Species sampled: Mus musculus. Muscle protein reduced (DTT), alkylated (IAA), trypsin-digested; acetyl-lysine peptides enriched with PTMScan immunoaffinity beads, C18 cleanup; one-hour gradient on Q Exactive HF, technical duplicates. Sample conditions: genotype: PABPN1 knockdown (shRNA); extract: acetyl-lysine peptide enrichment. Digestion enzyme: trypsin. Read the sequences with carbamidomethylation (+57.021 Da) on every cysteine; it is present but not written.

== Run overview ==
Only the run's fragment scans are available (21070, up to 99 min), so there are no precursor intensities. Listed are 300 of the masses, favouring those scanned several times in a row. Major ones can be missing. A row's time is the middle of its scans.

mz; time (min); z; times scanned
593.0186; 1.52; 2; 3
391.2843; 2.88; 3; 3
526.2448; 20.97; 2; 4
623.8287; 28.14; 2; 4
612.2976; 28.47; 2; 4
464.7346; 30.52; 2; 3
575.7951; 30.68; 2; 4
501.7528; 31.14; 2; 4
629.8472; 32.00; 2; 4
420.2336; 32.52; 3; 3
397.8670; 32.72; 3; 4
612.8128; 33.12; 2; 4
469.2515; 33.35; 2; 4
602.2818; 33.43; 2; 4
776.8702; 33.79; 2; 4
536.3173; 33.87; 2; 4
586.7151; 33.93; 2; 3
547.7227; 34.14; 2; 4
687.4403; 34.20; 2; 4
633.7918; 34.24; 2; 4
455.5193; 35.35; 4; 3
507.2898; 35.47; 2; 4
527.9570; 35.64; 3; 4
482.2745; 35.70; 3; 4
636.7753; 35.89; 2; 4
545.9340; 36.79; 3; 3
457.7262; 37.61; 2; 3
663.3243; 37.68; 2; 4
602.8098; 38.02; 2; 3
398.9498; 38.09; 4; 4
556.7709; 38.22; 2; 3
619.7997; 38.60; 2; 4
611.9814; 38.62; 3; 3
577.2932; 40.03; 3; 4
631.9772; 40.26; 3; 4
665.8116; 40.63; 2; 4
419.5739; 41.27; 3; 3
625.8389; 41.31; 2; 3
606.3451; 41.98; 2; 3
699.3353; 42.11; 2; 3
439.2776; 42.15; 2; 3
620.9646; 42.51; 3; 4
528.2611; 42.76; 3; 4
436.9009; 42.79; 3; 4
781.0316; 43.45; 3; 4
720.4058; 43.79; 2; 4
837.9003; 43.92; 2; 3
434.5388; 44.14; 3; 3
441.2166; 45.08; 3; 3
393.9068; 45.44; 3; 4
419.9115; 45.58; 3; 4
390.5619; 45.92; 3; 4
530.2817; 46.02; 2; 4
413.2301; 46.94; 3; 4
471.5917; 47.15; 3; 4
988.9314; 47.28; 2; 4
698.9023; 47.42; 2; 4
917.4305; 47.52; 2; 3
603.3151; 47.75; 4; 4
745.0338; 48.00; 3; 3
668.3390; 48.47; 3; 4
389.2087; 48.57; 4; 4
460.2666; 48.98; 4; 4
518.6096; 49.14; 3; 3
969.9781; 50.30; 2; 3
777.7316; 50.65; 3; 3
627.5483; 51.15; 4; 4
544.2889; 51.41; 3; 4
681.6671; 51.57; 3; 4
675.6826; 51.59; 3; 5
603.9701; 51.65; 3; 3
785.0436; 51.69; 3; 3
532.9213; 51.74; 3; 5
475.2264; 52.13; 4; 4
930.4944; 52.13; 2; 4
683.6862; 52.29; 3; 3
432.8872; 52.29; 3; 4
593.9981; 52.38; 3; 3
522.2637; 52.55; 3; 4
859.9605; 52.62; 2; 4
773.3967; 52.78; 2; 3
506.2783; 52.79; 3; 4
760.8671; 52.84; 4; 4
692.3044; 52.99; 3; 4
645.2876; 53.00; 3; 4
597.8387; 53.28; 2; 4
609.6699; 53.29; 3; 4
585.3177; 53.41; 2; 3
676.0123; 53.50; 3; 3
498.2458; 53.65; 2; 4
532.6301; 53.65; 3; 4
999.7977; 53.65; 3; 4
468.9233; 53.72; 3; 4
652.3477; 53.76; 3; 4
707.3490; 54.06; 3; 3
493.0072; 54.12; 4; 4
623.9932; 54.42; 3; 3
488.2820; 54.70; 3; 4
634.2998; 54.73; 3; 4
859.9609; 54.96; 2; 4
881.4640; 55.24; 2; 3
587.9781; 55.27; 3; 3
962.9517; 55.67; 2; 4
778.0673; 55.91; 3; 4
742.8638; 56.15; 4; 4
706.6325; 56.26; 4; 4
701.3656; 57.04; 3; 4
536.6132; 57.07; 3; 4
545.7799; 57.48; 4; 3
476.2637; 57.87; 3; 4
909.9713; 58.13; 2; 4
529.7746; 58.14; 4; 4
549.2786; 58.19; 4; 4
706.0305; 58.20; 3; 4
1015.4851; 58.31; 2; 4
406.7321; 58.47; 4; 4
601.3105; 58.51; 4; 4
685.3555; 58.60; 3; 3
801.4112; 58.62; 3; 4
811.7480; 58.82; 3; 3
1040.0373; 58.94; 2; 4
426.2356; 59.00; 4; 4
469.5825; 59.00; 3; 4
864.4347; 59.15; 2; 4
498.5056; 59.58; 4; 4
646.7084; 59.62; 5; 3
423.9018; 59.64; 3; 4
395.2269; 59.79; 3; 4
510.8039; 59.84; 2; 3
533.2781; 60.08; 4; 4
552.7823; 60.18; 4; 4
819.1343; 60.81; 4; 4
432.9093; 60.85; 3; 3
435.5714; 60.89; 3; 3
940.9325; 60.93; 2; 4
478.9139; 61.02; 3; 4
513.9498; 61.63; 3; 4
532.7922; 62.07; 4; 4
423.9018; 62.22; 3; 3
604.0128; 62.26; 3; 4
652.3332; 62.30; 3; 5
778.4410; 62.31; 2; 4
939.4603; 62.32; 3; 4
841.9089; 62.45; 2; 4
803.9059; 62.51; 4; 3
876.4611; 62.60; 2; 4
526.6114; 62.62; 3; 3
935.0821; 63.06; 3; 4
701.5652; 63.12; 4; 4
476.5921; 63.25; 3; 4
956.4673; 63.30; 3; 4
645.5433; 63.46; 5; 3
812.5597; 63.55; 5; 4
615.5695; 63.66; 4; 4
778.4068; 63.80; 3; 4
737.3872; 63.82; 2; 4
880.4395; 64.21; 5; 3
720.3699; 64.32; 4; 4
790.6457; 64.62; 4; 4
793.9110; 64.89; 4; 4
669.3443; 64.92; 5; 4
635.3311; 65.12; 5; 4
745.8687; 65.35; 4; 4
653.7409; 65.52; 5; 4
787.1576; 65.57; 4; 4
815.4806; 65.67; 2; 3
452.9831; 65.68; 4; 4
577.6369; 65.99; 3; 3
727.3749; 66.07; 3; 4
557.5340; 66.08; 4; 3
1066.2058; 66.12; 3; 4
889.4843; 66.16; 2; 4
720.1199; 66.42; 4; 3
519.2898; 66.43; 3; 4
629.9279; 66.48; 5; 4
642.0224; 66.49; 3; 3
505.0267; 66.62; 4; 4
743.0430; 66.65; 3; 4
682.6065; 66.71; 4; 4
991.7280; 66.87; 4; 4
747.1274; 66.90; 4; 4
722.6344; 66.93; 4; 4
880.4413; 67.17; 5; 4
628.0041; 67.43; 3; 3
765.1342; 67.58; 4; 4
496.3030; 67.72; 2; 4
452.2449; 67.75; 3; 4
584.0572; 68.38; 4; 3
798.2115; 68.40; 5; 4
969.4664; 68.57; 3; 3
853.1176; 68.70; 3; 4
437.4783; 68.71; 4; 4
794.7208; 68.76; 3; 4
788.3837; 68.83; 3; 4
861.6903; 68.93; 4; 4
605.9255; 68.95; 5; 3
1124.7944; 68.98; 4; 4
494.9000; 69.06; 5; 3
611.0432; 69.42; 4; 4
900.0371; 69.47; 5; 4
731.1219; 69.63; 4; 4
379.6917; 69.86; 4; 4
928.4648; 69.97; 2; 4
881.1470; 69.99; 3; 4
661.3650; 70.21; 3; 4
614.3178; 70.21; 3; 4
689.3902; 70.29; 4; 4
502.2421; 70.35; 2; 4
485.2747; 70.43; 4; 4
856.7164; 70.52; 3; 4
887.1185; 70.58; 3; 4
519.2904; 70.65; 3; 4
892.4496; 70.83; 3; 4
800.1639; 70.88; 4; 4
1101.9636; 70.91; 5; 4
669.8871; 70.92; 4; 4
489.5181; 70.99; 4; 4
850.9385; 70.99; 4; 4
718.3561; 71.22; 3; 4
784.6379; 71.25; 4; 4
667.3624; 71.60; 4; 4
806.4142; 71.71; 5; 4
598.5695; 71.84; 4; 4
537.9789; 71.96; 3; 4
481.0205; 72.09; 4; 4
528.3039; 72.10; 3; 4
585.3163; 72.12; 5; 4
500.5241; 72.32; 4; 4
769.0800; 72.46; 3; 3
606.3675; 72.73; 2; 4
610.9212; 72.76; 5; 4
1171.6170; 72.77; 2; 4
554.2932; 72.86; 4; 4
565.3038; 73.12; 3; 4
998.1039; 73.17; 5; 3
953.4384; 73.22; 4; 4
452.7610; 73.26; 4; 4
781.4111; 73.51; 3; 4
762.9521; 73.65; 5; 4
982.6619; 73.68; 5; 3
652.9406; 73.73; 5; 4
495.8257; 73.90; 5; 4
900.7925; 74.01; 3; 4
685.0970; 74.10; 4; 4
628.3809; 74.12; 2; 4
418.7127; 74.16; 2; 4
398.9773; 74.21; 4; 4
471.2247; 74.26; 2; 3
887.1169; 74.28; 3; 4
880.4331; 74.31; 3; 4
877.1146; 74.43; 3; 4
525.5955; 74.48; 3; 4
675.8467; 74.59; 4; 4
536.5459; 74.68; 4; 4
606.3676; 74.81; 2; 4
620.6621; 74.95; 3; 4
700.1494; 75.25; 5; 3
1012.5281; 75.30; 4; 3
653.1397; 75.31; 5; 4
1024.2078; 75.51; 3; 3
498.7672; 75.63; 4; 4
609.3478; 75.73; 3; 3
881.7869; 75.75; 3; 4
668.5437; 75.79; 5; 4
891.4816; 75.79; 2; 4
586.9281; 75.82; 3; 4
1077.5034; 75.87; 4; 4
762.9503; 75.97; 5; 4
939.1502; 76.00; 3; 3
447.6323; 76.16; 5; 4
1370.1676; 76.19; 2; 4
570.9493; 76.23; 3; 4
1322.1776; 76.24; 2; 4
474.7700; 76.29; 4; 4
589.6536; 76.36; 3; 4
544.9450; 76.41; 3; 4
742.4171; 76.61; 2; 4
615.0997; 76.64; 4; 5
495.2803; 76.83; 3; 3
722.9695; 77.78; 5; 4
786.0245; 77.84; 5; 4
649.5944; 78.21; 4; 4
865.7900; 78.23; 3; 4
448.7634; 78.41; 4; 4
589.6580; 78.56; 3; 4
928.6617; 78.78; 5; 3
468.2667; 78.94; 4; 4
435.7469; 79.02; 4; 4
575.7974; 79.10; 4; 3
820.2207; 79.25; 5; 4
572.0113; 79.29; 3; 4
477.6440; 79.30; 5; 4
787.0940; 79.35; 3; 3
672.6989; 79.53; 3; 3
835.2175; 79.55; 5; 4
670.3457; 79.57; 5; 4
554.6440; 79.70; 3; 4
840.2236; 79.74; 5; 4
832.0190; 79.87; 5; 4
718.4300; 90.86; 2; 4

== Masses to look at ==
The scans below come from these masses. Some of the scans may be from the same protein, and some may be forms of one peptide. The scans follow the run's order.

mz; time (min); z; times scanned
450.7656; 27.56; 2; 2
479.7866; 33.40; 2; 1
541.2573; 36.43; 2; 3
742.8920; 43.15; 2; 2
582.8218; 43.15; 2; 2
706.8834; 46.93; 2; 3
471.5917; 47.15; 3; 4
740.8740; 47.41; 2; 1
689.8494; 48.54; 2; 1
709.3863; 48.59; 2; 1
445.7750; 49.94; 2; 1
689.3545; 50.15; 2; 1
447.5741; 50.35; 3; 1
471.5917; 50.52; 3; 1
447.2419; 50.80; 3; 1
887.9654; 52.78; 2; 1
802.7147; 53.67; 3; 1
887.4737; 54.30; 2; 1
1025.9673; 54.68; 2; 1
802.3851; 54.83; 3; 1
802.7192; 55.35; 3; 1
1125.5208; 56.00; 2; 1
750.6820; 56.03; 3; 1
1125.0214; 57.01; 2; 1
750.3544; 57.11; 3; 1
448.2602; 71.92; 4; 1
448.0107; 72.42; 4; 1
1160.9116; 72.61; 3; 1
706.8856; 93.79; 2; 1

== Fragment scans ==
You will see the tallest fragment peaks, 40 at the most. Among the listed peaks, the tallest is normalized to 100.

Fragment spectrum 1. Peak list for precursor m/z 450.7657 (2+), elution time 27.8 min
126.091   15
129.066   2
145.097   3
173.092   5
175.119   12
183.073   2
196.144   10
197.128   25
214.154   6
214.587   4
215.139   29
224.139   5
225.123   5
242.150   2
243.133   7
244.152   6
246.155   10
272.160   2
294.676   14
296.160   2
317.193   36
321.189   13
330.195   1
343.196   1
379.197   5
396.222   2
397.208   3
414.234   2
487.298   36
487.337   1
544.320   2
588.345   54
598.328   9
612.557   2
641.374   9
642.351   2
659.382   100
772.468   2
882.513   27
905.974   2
Annotated peaks:
175.119 → y1+ +R
246.155 → y2+ +A
317.193 → y3+ +A
487.298 → y4+ +K(ac)
244.152 → y4++
588.345 → y5+ +T
294.676 → y5++
659.382 → y6+ +A
330.195 → y6++
772.468 → y7+ +L
242.150 → b2+ +QL
414.234 → b4+ +AT
641.374 → y6-H2O+
642.351 → y6-NH3+
321.189 → y6-H2O++
224.139 → b2-H2O+
225.123 → b2-NH3+
296.160 → b3-NH3+
396.222 → b4-H2O+
397.208 → b4-NH3+
214.154 → a2+
145.097 → AT-CO internal
173.092 → AT internal
272.160 → TK(ac) internal
343.196 → ATK(ac) internal
126.091 → Imm-K(ac)-NH3
ID: QLATK(ac)AAR, probability 99%
Source protein: Histone H3.3 (H3-3a, P84244) (or a close relative)

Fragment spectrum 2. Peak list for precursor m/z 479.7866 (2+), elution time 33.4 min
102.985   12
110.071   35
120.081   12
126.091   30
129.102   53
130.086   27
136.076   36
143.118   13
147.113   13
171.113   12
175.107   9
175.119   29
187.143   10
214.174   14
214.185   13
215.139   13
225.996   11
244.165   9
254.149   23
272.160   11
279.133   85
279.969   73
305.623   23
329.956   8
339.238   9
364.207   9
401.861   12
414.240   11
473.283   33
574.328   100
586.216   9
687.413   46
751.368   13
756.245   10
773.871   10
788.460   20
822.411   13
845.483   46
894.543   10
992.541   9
Annotated peaks:
175.119 → y1+ +R
473.283 → y3+ +QK(ac)
574.328 → y4+ +T
687.413 → y5+ +L
788.460 → y6+ +T
845.483 → y7+ +G
171.113 → b2+ +LG
272.160 → b3+ +T
414.240 → y7-H2O++
254.149 → b3-H2O+
143.118 → a2+
244.165 → a3+
126.091 → Imm-K(ac)-NH3
ID: LGTLTQK(ac)R, probability 99%
Source protein: Alpha-actinin-3 (Actn3, O88990) (or a close relative)

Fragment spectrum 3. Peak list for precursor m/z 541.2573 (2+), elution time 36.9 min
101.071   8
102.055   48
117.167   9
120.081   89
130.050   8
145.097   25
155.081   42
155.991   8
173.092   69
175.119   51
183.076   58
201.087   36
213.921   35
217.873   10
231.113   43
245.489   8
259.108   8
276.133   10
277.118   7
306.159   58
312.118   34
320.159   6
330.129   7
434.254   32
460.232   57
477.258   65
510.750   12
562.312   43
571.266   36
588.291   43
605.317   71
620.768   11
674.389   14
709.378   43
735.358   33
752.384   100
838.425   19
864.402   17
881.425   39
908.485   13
Annotated peaks: no assignments
ID: no peptide assigned

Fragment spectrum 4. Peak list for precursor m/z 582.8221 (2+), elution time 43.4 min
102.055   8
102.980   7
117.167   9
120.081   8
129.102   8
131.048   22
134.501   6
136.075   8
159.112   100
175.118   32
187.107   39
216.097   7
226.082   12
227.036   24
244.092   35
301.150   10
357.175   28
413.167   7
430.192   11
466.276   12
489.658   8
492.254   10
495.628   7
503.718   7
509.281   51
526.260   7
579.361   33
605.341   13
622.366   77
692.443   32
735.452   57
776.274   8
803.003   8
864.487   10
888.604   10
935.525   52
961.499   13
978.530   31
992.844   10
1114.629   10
Annotated peaks:
175.118 → y1+ +R
509.281 → y3+ +YK(carb)
622.366 → y4+ +I
735.452 → y5+ +L
864.487 → y6+ +E
978.530 → y7+ +N
187.107 → b2+ +SV
301.150 → b3+ +N
430.192 → b4+ +E
492.254 → y3-NH3+
605.341 → y4-NH3+
961.499 → y7-NH3+
413.167 → b4-NH3+
159.112 → a2+
216.097 → NE-CO internal
226.082 → NE-H2O internal
244.092 → NE internal
357.175 → NEL internal
102.055 → Imm-E
136.075 → Imm-Y
ID: SVNELIYK(carb)R, probability 90%
Source protein: Large ribosomal subunit protein uL30 (Rpl7, P14148)

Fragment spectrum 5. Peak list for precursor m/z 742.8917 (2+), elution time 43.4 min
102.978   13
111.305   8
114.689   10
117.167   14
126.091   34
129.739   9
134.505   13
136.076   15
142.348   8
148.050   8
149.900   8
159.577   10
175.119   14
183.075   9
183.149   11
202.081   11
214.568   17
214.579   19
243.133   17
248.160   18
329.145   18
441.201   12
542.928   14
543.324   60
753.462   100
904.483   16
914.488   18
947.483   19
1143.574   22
Annotated peaks:
175.119 → y1+ +R
543.324 → y4+ +PTK(ac)
753.462 → y6+ +PI
1143.574 → y9+ +TEC
243.133 → b2+ +IE
126.091 → Imm-K(ac)-NH3
ID: IEVTECPIPTK(ac)R, probability 90%
Source protein: Structural maintenance of chromosomes flexible hinge domain-containing protein 1 (Smchd1, Q6P5D8)

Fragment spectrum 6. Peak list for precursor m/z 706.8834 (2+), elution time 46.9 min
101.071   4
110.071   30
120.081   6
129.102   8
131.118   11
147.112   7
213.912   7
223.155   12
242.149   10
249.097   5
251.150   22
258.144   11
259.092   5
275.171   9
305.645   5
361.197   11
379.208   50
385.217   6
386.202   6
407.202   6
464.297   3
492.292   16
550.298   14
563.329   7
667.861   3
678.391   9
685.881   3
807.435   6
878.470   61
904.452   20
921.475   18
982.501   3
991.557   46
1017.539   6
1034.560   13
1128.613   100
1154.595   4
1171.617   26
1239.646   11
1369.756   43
Annotated peaks: no assignments
ID: unknown

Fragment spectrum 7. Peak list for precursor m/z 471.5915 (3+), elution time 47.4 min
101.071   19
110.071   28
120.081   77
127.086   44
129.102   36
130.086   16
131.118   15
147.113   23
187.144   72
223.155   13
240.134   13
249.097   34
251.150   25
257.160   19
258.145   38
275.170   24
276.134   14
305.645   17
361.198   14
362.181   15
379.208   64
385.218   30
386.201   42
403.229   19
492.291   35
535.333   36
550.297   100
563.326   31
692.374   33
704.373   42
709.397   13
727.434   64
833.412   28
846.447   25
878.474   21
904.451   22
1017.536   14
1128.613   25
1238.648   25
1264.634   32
Annotated peaks:
147.113 → y1+ +K
275.170 → y2+ +Q
403.229 → y3+ +Q
550.297 → y4+ +F
379.208 → b3+ +LQH
492.291 → b4+ +L
563.326 → b5+ +A
692.374 → b6+ +E
129.102 → y1-H2O+
130.086 → y1-NH3+
257.160 → y2-H2O+
258.145 → y2-NH3+
385.218 → y3-H2O+
386.201 → y3-NH3+
361.198 → b3-H2O+
362.181 → b3-NH3+
535.333 → a5+
223.155 → HL-CO internal
251.150 → HL internal
276.134 → FQ internal
101.071 → Imm-Q
110.071 → Imm-H
120.081 → Imm-F
ID: LQHLAEK(ac)FQQK at M+1, probability 98%
Source protein: Alpha-actinin-3 (Actn3, O88990)

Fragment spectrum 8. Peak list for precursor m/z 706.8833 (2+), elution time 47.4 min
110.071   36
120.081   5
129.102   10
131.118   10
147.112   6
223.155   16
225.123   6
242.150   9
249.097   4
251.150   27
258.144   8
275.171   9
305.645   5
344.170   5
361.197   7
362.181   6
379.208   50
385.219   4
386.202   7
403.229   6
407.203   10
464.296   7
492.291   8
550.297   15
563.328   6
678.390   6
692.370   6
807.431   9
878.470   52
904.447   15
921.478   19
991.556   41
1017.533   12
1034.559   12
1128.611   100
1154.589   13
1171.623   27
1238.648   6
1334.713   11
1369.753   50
Annotated peaks:
147.112 → y1+ +K
275.171 → y2+ +Q
403.229 → y3+ +Q
550.297 → y4+ +F
921.478 → y7+ +AEK(carb)
1034.559 → y8+ +L
1171.623 → y9+ +H
242.150 → b2+ +LQ
379.208 → b3+ +H
492.291 → b4+ +L
563.328 → b5+ +A
692.370 → b6+ +E
129.102 → y1-H2O+
258.144 → y2-NH3+
385.219 → y3-H2O+
386.202 → y3-NH3+
904.447 → y7-NH3+
1017.533 → y8-NH3+
1154.589 → y9-NH3+
225.123 → b2-NH3+
362.181 → b3-NH3+
464.296 → a4+
223.155 → HL-CO internal
251.150 → HL internal
110.071 → Imm-H
120.081 → Imm-F
ID: LQHLAEK(carb)FQQK, probability 40%; or something else, probability 60%
Source protein: Alpha-actinin-3 (Actn3, O88990), if the peptide is right

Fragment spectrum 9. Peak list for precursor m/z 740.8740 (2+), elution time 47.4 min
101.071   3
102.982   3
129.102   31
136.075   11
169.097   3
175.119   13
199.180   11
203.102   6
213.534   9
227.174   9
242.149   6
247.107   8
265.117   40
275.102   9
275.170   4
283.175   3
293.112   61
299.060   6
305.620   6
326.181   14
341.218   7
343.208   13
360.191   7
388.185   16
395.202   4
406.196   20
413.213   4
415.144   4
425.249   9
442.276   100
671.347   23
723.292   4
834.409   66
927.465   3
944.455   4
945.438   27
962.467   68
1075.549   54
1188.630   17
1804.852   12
Annotated peaks:
175.119 → y1+ +R
442.276 → y3+ +PK(ac)
671.347 → y5+ +ND
834.409 → y6+ +Y
962.467 → y7+ +Q
1075.549 → y8+ +L
1188.630 → y9+ +L
293.112 → b2+ +EY
406.196 → b3+ +L
425.249 → y3-NH3+
944.455 → y7-H2O+
945.438 → y7-NH3+
275.102 → b2-H2O+
388.185 → b3-H2O+
265.117 → a2+
199.180 → LL-CO internal
227.174 → LL internal
242.149 → LQ internal
101.071 → Imm-Q
136.075 → Imm-Y
ID: EYLLQYNDPK(ac)R, probability 99%
Source protein: NADH dehydrogenase [ubiquinone] 1 beta subcomplex subunit 4 (Ndufb4, Q9CQC7)

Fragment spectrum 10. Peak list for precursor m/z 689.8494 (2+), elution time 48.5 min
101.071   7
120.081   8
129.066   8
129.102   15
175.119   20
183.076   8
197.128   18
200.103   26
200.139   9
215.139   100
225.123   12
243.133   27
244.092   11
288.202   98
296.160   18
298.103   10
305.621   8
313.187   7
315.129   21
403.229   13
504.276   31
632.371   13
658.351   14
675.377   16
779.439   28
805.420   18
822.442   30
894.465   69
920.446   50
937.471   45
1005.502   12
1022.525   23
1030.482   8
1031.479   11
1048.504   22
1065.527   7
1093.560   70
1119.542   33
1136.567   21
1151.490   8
Annotated peaks:
175.119 → y1+ +R
288.202 → y2+ +L
403.229 → y3+ +D
504.276 → y4+ +T
675.377 → y5+ +K(carb)
822.442 → y6+ +F
937.471 → y7+ +D
1065.527 → y8+ +Q
1136.567 → y9+ +A
243.133 → b2+ +EI
658.351 → y5-NH3+
805.420 → y6-NH3+
920.446 → y7-NH3+
1048.504 → y8-NH3+
1119.542 → y9-NH3+
225.123 → b2-H2O+
296.160 → b3-H2O+
215.139 → a2+
200.103 → AQ internal
244.092 → QD internal
313.187 → IAQ internal
315.129 → AQD internal
101.071 → Imm-Q
120.081 → Imm-F
ID: EIAQDFK(carb)TDLR, probability 90%
Source protein: Histone H3.3 (H3-3a, P84244) (or a close relative)

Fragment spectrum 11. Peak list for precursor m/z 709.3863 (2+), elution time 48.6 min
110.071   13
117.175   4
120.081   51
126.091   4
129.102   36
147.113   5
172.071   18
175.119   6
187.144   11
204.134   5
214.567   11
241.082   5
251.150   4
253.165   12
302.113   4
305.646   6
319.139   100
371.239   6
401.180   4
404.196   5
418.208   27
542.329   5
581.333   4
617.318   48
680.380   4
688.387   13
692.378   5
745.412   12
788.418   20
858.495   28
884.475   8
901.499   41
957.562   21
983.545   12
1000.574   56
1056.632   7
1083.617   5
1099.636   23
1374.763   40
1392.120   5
Annotated peaks:
147.113 → y1+ +K
404.196 → y3+ +PC
617.318 → y5+ +GR
788.418 → y6+ +K(carb)
901.499 → y7+ +L
1000.574 → y8+ +V
1099.636 → y9+ +V
172.071 → b2+ +NG
319.139 → b3+ +F
418.208 → b4+ +V
129.102 → y1-H2O+
884.475 → y7-NH3+
983.545 → y8-NH3+
302.113 → b3-NH3+
401.180 → b4-NH3+
120.081 → Imm-F
ID: NGFVVLK(carb)GRPCK, probability 90%
Source protein: Ptms protein (Ptms, Q66JR8) (or a close relative)

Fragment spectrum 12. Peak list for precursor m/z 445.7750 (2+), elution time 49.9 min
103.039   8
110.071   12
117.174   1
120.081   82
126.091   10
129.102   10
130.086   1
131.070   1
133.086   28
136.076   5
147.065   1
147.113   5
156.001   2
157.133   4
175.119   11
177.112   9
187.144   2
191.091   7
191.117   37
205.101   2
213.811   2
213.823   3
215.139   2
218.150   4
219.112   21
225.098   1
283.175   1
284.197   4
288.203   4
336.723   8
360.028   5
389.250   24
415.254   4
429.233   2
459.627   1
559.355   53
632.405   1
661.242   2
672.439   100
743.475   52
Annotated peaks:
175.119 → y1+ +R
288.203 → y2+ +L
389.250 → y3+ +T
559.355 → y4+ +K(ac)
672.439 → y5+ +L
336.723 → y5++
743.475 → y6+ +A
219.112 → b2+ +FA
191.117 → a2+
187.144 → TL-CO internal
215.139 → TL internal
284.197 → LK(ac) internal
120.081 → Imm-F
126.091 → Imm-K(ac)-NH3
ID: FALK(ac)TLR, probability 98%
Source protein: Large ribosomal subunit protein uL30 (Rpl7, P14148)

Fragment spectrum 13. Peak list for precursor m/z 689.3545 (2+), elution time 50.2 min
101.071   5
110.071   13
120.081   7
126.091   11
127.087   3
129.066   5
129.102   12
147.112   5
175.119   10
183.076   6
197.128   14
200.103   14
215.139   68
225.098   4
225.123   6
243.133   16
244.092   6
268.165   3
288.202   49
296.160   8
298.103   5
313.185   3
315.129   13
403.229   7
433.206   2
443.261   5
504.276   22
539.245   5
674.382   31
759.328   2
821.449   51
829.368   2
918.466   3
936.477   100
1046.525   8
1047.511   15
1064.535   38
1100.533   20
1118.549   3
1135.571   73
Against scan 10, this peptide measures about 0.99 Da lighter. Recurring here: that scan's b2+, y1+, y2+, y3+ and y4+. Moved by the same mass: scan 10's y5+ to 674.382, y6+ to 821.449, y7+ to 936.477, y8+ to 1064.535, y9+ to 1135.571.
Annotated peaks:
175.119 → y1+ +R
288.202 → y2+ +L
403.229 → y3+ +D
504.276 → y4+ +T
674.382 → y5+ +K(ac)
821.449 → y6+ +F
936.477 → y7+ +D
1064.535 → y8+ +Q
1135.571 → y9+ +A
243.133 → b2+ +EI
918.466 → y7-H2O+
1046.525 → y8-H2O+
1047.511 → y8-NH3+
1118.549 → y9-NH3+
225.123 → b2-H2O+
296.160 → b3-H2O+
539.245 → b5-H2O+
215.139 → a2+
200.103 → AQ internal
244.092 → QD internal
313.185 → IAQ internal
315.129 → AQD internal
433.206 → DFK(ac) internal
101.071 → Imm-Q
120.081 → Imm-F
126.091 → Imm-K(ac)-NH3
ID: EIAQDFK(ac)TDLR, probability 99%
Source protein: Histone H3.3 (H3-3a, P84244) (or a close relative)

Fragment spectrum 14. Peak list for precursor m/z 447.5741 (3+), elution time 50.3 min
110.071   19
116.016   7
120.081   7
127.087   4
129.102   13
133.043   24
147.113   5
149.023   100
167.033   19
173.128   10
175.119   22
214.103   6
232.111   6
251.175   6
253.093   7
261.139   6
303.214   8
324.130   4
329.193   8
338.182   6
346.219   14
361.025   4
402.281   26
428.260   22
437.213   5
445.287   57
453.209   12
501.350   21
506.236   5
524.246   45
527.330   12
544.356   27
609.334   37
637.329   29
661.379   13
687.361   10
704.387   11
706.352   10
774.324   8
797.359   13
Annotated peaks:
175.119 → y1+ +R
346.219 → y2+ +K(carb)
445.287 → y3+ +V
544.356 → y4+ +V
704.387 → y5+ +C
338.182 → b3+ +SLH
453.209 → b4+ +D
524.246 → b5+ +A
637.329 → b6+ +L
797.359 → b7+ +C
329.193 → y2-NH3+
428.260 → y3-NH3+
527.330 → y4-NH3+
687.361 → y5-NH3+
506.236 → b5-H2O+
173.128 → a2+
609.334 → a6+
253.093 → HD internal
324.130 → HDA internal
437.213 → LHDA internal
110.071 → Imm-H
133.043 → Imm-C(cam)
ID: SLHDALCVVK(carb)R, probability 90%
Source protein: T-complex protein 1 subunit alpha (Tcp1, P11983)

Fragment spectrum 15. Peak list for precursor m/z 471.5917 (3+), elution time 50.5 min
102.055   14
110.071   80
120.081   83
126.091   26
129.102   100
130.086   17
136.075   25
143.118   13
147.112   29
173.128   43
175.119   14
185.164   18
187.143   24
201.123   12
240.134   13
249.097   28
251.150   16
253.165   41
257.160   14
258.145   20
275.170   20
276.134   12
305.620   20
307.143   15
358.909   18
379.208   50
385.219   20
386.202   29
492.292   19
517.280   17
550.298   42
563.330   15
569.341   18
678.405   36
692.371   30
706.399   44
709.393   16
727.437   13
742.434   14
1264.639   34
Annotated peaks:
147.112 → y1+ +K
275.170 → y2+ +Q
550.298 → y4+ +FQ
379.208 → b3+ +LQH
492.292 → b4+ +L
563.330 → b5+ +A
692.371 → b6+ +E
129.102 → y1-H2O+
130.086 → y1-NH3+
257.160 → y2-H2O+
258.145 → y2-NH3+
385.219 → y3-H2O+
386.202 → y3-NH3+
251.150 → HL internal
276.134 → FQ internal
102.055 → Imm-E
110.071 → Imm-H
120.081 → Imm-F
126.091 → Imm-K(ac)-NH3
143.118 → Imm-K(ac)
ID: LQHLAEK(ac)FQQK at M+1, probability 99%
Source protein: Alpha-actinin-3 (Actn3, O88990)

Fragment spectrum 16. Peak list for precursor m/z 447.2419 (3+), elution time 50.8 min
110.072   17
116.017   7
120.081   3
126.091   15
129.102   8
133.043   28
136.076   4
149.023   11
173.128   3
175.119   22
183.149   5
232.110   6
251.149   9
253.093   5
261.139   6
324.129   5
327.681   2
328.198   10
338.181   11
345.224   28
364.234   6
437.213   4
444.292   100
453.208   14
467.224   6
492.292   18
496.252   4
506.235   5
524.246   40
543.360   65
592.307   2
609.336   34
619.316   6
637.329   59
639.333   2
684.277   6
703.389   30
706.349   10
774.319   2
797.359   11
Against scan 14, the neutral mass is about 1.00 Da lighter. Shared peaks include that scan's b3+, b4+, b5+, b6+, b7+ and y1+. Shifted by that mass: that scan's y2+ to 345.224, y3+ to 444.292, y4+ to 543.360, y5+ to 703.389.
Annotated peaks:
175.119 → y1+ +R
345.224 → y2+ +K(ac)
444.292 → y3+ +V
543.360 → y4+ +V
703.389 → y5+ +C
338.181 → b3+ +SLH
453.208 → b4+ +D
524.246 → b5+ +A
637.329 → b6+ +L
797.359 → b7+ +C
328.198 → y2-NH3+
506.235 → b5-H2O+
619.316 → b6-H2O+
173.128 → a2+
496.252 → a5+
609.336 → a6+
251.149 → LH internal
253.093 → HD internal
324.129 → HDA internal
437.213 → LHDA internal
110.072 → Imm-H
126.091 → Imm-K(ac)-NH3
133.043 → Imm-C(cam)
ID: SLHDALCVVK(ac)R, probability 99%
Source protein: T-complex protein 1 subunit alpha (Tcp1, P11983)

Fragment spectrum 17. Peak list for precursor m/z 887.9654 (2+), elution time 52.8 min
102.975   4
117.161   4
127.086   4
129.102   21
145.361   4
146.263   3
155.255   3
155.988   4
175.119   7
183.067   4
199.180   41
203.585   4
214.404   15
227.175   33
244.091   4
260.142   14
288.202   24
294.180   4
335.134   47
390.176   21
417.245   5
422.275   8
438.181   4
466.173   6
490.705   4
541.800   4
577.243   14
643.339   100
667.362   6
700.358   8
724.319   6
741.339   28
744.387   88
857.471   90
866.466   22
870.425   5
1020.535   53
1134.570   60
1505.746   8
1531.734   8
Annotated peaks:
175.119 → y1+ +R
288.202 → y2+ +L
417.245 → y3+ +E
643.339 → y5+ +PE
744.387 → y6+ +T
857.471 → y7+ +I
1020.535 → y8+ +Y
1134.570 → y9+ +N
227.175 → b2+ +IL
199.180 → a2+
244.091 → AGD internal
ID: ILAGDK(ac)NYITPEELR at M+1, probability 85%; or something else, probability 15%
Source protein: Alpha-actinin-3 (Actn3, O88990)

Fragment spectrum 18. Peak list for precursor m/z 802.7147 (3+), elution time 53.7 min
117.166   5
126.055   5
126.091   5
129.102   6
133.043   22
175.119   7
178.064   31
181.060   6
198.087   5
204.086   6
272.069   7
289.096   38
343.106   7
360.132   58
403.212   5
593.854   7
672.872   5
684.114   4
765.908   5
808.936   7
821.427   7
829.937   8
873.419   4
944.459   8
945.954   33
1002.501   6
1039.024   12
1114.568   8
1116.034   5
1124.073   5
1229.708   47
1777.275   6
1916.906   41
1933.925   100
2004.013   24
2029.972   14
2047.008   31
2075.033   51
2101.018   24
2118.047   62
Annotated peaks: no assignments
ID: not identified

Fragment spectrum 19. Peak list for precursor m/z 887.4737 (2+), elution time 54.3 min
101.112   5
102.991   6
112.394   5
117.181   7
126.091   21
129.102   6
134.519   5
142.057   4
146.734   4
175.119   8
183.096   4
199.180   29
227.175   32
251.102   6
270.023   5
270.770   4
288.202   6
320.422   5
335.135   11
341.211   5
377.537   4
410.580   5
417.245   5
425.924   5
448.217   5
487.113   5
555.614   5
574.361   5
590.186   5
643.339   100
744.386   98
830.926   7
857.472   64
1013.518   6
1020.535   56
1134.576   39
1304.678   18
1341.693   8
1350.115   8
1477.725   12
Annotated peaks:
175.119 → y1+ +R
288.202 → y2+ +L
417.245 → y3+ +E
643.339 → y5+ +PE
744.386 → y6+ +T
857.472 → y7+ +I
1020.535 → y8+ +Y
1134.576 → y9+ +N
1304.678 → y10+ +K(ac)
830.926 → y14++
227.175 → b2+ +IL
199.180 → a2+
448.217 → K(ac)NY internal
126.091 → Imm-K(ac)-NH3
ID: ILAGDK(ac)NYITPEELR, probability 99%
Source protein: Alpha-actinin-3 (Actn3, O88990)

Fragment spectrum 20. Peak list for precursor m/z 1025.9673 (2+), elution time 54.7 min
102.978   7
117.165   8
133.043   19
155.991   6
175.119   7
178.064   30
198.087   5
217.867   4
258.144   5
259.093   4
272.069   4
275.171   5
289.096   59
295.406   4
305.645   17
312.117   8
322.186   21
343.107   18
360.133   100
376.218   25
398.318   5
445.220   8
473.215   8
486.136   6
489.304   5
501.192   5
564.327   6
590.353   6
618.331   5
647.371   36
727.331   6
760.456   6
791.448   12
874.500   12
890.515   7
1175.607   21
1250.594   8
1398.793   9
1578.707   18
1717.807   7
Annotated peaks:
275.171 → y2+ +QK
376.218 → y3+ +T
489.304 → y4+ +L
590.353 → y5+ +T
647.371 → y6+ +G
760.456 → y7+ +L
874.500 → y8+ +N
1175.607 → y10+ +WD
1578.707 → y13+ +CDQ
289.096 → b2+ +CQ
360.133 → b3+ +A
473.215 → b4+ +I
258.144 → y2-NH3+
272.069 → b2-NH3+
343.107 → b3-NH3+
133.043 → a1+
445.220 → a4+
ID: CQAICDQWDNLGTLTQK, probability 99%
Source protein: Alpha-actinin-3 (Actn3, O88990)

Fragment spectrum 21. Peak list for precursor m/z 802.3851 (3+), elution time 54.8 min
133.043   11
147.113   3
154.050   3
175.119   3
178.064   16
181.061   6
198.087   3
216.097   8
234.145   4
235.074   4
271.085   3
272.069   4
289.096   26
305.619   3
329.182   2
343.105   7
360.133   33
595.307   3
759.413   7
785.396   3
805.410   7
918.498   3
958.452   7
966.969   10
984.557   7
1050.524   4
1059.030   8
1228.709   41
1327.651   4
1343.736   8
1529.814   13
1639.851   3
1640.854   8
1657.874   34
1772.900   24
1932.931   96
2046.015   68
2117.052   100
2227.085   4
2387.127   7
Relative to scan 20, this peptide measures about 354.21 Da heavier. Recurring here: that scan's b2+ and b3+. Moved by the same mass: scan 20's y8+ to 1228.709 (y10+ here), y10+ to 1529.814 (y12+ here), y13+ to 1932.931 (y15+ here).
Annotated peaks:
175.119 → y1+ +R
1228.709 → y10+
1343.736 → y11+ +D
1529.814 → y12+ +W
1657.874 → y13+ +Q
1772.900 → y14+ +D
1932.931 → y15+ +C
966.969 → y15++
2046.015 → y16+ +I
2117.052 → y17+ +A
1059.030 → y17++
289.096 → b2+ +CQ
360.133 → b3+ +A
984.557 → y8-NH3+
1639.851 → y13-H2O+
1640.854 → y13-NH3+
958.452 → y15-NH3++
1050.524 → y17-NH3++
2227.085 → y18-H2O+
271.085 → b2-H2O+
272.069 → b2-NH3+
343.105 → b3-NH3+
133.043 → a1+
ID: CQAICDQWDNLGTLTQK(ac)RR, probability 99%
Source protein: Alpha-actinin-3 (Actn3, O88990)

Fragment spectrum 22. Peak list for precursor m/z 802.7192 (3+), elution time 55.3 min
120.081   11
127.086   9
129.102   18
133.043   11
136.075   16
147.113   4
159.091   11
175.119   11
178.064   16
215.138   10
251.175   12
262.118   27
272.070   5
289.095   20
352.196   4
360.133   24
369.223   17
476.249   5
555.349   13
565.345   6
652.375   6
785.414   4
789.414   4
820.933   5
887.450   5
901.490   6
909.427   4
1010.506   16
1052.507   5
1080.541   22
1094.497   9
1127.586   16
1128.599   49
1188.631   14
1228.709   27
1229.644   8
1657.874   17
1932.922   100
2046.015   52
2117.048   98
Annotated peaks:
175.119 → y1+ +R
1228.709 → y10+
1657.874 → y13+ +QWD
1932.922 → y15+ +CD
2046.015 → y16+ +I
2117.048 → y17+ +A
289.095 → b2+ +CQ
360.133 → b3+ +A
820.933 → y13-NH3++
272.070 → b2-NH3+
133.043 → a1+
215.138 → TL internal
159.091 → Imm-W
ID: CQAICDQWDNLGTLTQK(ac)RR at M+1, probability 90%
Source protein: Alpha-actinin-3 (Actn3, O88990)

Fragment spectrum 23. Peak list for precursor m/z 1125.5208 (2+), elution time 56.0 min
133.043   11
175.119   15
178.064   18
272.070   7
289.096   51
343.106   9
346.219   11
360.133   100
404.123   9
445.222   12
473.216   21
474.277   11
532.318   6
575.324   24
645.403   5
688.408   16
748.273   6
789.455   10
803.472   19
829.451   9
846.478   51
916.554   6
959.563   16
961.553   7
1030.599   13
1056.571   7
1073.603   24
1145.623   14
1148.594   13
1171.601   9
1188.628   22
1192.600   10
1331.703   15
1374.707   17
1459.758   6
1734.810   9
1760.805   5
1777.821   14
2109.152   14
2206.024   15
Compared with scan 20, this peptide measures about 199.11 Da heavier. The peaks in common include scan 20's b2+, b3+ and b4+. Moved by the same mass: that scan's y2+ to 474.277 (y3+ here), y3+ to 575.324 (y4+ here), y4+ to 688.408 (y5+ here), y5+ to 789.455 (y6+ here), y6+ to 846.478 (y7+ here).
Annotated peaks:
175.119 → y1+ +R
346.219 → y2+ +K(carb)
474.277 → y3+ +Q
575.324 → y4+ +T
688.408 → y5+ +L
789.455 → y6+ +T
846.478 → y7+ +G
959.563 → y8+ +L
1073.603 → y9+ +N
1188.628 → y10+ +D
1374.707 → y11+ +W
1777.821 → y14+ +CDQ
289.096 → b2+ +CQ
360.133 → b3+ +A
473.216 → b4+ +I
748.273 → b6+ +CD
829.451 → y7-NH3+
1056.571 → y9-NH3+
1171.601 → y10-NH3+
1760.805 → y14-NH3+
272.070 → b2-NH3+
343.106 → b3-NH3+
133.043 → a1+
445.222 → a4+
404.123 → CDQ internal
ID: CQAICDQWDNLGTLTQK(carb)R, probability 90%
Source protein: Alpha-actinin-3 (Actn3, O88990)

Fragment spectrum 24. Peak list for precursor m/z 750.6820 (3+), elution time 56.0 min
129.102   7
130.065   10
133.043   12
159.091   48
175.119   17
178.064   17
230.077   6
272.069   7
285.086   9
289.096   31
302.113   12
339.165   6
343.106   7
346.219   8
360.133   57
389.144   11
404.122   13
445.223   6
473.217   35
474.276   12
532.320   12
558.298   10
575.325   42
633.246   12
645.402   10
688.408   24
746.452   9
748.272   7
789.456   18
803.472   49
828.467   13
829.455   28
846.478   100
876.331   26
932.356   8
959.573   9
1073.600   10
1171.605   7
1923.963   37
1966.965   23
The same neutral mass as scan 23, at another charge and at about the same time. The peaks in common include scan 23's y1+, y2+, y3+, y4+, y5+, y6+, y7+ and y9+.
Annotated peaks:
175.119 → y1+ +R
346.219 → y2+ +K(carb)
474.276 → y3+ +Q
575.325 → y4+ +T
688.408 → y5+ +L
789.456 → y6+ +T
846.478 → y7+ +G
1073.600 → y9+ +NL
289.096 → b2+ +CQ
360.133 → b3+ +A
473.217 → b4+ +I
633.246 → b5+ +C
748.272 → b6+ +D
876.331 → b7+ +Q
558.298 → y4-NH3+
828.467 → y7-H2O+
829.455 → y7-NH3+
1171.605 → y10-NH3+
272.069 → b2-NH3+
343.106 → b3-NH3+
133.043 → a1+
445.223 → a4+
230.077 → DN internal
302.113 → WD internal
404.122 → CDQ internal
159.091 → Imm-W
ID: CQAICDQWDNLGTLTQK(carb)R, probability 90%
Source protein: Alpha-actinin-3 (Actn3, O88990)

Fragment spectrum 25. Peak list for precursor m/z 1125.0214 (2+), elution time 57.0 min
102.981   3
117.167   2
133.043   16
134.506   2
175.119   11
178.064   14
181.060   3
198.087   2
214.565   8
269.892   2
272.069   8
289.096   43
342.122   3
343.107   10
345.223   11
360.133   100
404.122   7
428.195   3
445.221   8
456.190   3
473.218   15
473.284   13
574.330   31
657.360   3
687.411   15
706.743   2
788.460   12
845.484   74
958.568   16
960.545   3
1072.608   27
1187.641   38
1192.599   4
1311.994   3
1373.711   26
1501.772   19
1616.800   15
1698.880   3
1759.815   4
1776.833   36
Compared with scan 21, this peptide measures about 156.11 Da lighter. Recurring here: that scan's b2+, b3+ and y1+. Shifted by that mass: that scan's y10+ to 1072.608 (y9+ here), y11+ to 1187.641 (y10+ here), y12+ to 1373.711 (y11+ here), y13+ to 1501.772 (y12+ here), y14+ to 1616.800 (y13+ here).
Annotated peaks:
175.119 → y1+ +R
345.223 → y2+ +K(ac)
473.284 → y3+ +Q
574.330 → y4+ +T
687.411 → y5+ +L
788.460 → y6+ +T
845.484 → y7+ +G
958.568 → y8+ +L
1072.608 → y9+ +N
1187.641 → y10+ +D
1373.711 → y11+ +W
1501.772 → y12+ +Q
1616.800 → y13+ +D
1776.833 → y14+ +C
289.096 → b2+ +CQ
360.133 → b3+ +A
473.218 → b4+ +I
1759.815 → y14-NH3+
272.069 → b2-NH3+
342.122 → b3-H2O+
343.107 → b3-NH3+
456.190 → b4-NH3+
133.043 → a1+
445.221 → a4+
404.122 → CDQ internal
ID: CQAICDQWDNLGTLTQK(ac)R, probability 99%
Source protein: Alpha-actinin-3 (Actn3, O88990)

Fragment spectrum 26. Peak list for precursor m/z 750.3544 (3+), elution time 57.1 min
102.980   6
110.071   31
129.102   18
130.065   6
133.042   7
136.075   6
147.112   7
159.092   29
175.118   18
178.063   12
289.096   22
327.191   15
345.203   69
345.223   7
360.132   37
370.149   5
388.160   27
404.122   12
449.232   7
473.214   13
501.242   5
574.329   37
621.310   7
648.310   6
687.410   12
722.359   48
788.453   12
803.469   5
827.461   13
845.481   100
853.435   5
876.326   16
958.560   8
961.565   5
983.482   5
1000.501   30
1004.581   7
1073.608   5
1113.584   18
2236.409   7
Same neutral mass as scan 25, at another charge and at about the same time. Recurring here: that scan's b4+, y1+, y2+, y4+, y5+, y6+, y7+ and y8+.
Annotated peaks:
175.118 → y1+ +R
345.223 → y2+ +K(ac)
574.329 → y4+ +TQ
687.410 → y5+ +L
788.453 → y6+ +T
845.481 → y7+ +G
958.560 → y8+ +L
289.096 → b2+ +CQ
360.132 → b3+ +A
473.214 → b4+ +I
876.326 → b7+ +CDQ
133.042 → a1+
404.122 → CDQ internal
159.092 → Imm-W
ID: CQAICDQWDNLGTLTQK(ac)R, probability 99%
Source protein: Alpha-actinin-3 (Actn3, O88990)

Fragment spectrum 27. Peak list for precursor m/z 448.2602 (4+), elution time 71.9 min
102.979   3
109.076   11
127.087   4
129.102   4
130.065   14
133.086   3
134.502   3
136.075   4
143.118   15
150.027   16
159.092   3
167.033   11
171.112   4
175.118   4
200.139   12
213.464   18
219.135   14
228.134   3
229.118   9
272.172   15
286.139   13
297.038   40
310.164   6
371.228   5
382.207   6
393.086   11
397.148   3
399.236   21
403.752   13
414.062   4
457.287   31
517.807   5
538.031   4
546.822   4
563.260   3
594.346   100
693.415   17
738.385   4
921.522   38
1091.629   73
Annotated peaks:
175.118 → y1+ +R
272.172 → y2+ +P
457.287 → y4+ +GK
594.346 → y5+ +H
693.415 → y6+ +V
403.752 → y7++ +L
921.522 → y8+ +D
517.807 → y9++ +L
1091.629 → y10+ +G
229.118 → b2+ +N(deam)L
738.385 → b6-NH3+
371.228 → a3+
171.112 → IG internal
286.139 → GLD internal
143.118 → Imm-K(ac)
159.092 → Imm-W
ID: N(deam)LK(ac)WIGLDLVHGKPR at M+1, probability 50%; or NLK(ac)WIGLDLVHGKPR at M+2, probability 40%
Deamidation and a 13C precursor both add about 1 Da.
Source protein: T-complex protein 1 subunit alpha (Tcp1, P11983)

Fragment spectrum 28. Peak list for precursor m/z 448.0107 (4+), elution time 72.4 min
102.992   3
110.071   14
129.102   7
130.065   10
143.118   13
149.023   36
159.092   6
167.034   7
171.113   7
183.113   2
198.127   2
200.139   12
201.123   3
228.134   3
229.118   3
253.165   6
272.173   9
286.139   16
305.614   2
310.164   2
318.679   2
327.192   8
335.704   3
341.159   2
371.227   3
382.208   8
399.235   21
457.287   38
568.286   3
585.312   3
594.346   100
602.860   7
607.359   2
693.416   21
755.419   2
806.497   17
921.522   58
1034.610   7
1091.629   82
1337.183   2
Annotated peaks:
272.173 → y2+ +PR
457.287 → y4+ +GK
594.346 → y5+ +H
693.416 → y6+ +V
806.497 → y7+ +L
921.522 → y8+ +D
1034.610 → y9+ +L
1091.629 → y10+ +G
602.860 → y11++ +I
228.134 → b2+ +NL
399.235 → b3+ +K(carb)
585.312 → b4+ +W
755.419 → b6+ +IG
382.208 → b3-NH3+
568.286 → b4-NH3+
200.139 → a2+
143.118 → IG-CO internal
171.113 → IG internal
201.123 → LD-CO internal
229.118 → LD internal
286.139 → GLD internal
110.071 → Imm-H
159.092 → Imm-W
ID: NLK(carb)WIGLDLVHGKPR, probability 90%
Source protein: T-complex protein 1 subunit alpha (Tcp1, P11983)

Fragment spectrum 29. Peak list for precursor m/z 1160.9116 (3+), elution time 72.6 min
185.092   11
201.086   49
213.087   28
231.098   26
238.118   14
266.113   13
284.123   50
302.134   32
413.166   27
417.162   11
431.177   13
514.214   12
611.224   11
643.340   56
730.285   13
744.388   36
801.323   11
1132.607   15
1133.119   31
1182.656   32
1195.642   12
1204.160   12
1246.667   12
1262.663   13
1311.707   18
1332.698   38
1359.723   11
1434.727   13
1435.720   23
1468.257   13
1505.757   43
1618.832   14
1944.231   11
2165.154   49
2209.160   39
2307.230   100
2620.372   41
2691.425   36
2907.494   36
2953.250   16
Annotated peaks:
643.340 → y5+
744.388 → y6+ +T
1262.663 → y10+
1434.727 → y12+ +GD
1505.757 → y13+ +A
1618.832 → y14+ +L
231.098 → b2+ +ET
302.134 → b3+ +A
431.177 → b4+ +E
213.087 → b2-H2O+
284.123 → b3-H2O+
413.166 → b4-H2O+
514.214 → b5-H2O+
730.285 → b7-H2O+
801.323 → b8-H2O+
417.162 → AETD internal
ID: ETAETDTAEQVVASFK(ac)ILAGDKNYITPEELR, probability 90%
Source protein: Alpha-actinin-3 (Actn3, O88990)

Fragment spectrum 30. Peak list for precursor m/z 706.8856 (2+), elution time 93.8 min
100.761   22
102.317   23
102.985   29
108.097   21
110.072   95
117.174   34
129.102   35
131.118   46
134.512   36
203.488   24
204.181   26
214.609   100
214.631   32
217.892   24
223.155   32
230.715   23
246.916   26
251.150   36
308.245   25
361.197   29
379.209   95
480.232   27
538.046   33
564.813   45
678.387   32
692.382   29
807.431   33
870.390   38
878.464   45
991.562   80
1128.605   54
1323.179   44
Annotated peaks: no assignments
ID: unknown

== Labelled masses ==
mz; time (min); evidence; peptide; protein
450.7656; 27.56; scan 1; QLATK(ac)AAR; H3-3a (or a close relative)
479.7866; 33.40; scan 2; LGTLTQK(ac)R; Actn3 (or a close relative)
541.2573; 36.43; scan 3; no label; -
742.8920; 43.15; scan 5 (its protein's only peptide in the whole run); IEVTECPIPTK(ac)R; Smchd1 (rests on one peptide)
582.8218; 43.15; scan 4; SVNELIYK(carb)R; Rpl7
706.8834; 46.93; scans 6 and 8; LQHLAEK(carb)FQQK (only a guess); Actn3, if the peptide is right
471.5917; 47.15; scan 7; LQHLAEK(ac)FQQK at M+1; Actn3
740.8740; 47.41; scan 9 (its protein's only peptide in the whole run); EYLLQYNDPK(ac)R; Ndufb4 (rests on one peptide)
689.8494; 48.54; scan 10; EIAQDFK(carb)TDLR; H3-3a (or a close relative)
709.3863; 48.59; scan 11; NGFVVLK(carb)GRPCK; Ptms (or a close relative)
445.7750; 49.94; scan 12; FALK(ac)TLR; Rpl7
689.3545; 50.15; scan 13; EIAQDFK(ac)TDLR; H3-3a (or a close relative)
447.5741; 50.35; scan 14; SLHDALCVVK(carb)R; Tcp1
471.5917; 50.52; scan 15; LQHLAEK(ac)FQQK at M+1; Actn3
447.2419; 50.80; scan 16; SLHDALCVVK(ac)R; Tcp1
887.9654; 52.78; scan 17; ILAGDK(ac)NYITPEELR at M+1; Actn3
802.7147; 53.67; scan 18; no label; -
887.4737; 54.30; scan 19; ILAGDK(ac)NYITPEELR; Actn3
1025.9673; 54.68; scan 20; CQAICDQWDNLGTLTQK; Actn3
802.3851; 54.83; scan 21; CQAICDQWDNLGTLTQK(ac)RR; Actn3
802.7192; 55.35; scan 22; CQAICDQWDNLGTLTQK(ac)RR at M+1; Actn3
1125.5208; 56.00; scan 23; CQAICDQWDNLGTLTQK(carb)R; Actn3
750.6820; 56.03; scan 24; CQAICDQWDNLGTLTQK(carb)R; Actn3
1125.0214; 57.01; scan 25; CQAICDQWDNLGTLTQK(ac)R; Actn3
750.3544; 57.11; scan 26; CQAICDQWDNLGTLTQK(ac)R; Actn3
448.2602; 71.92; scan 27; N(deam)LK(ac)WIGLDLVHGKPR at M+1 (uncertain); Tcp1
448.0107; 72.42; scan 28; NLK(carb)WIGLDLVHGKPR; Tcp1
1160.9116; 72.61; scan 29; ETAETDTAEQVVASFK(ac)ILAGDKNYITPEELR; Actn3
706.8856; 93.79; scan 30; no label; -

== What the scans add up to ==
- Scans 1, 10 and 13: 2 peptides of Histone H3.3 (H3-3a, P84244). These scans cover residues 20-27 and 74-84 of its 136 residues. Each could also come from a close relative.
- Scans 2, 7, 15, 17, 19, 20, 21, 22, 23, 24, 25, 26 and 29: 7 peptides of Alpha-actinin-3 (Actn3, O88990). These scans cover residues 405-415, 489-507 and 827-857 of its 900 residues. 1 of the peptides could also come from a close relative. Scan 8 may belong here too.
- Scans 4 and 12: 2 peptides of Large ribosomal subunit protein uL30 (Rpl7, P14148). These scans cover residues 59-65 and 171-179 of its 270 residues.
- Scans 14, 16, 27 and 28: 2 peptides of T-complex protein 1 subunit alpha (Tcp1, P11983). These scans cover residues 391-401 and 482-496 of its 556 residues.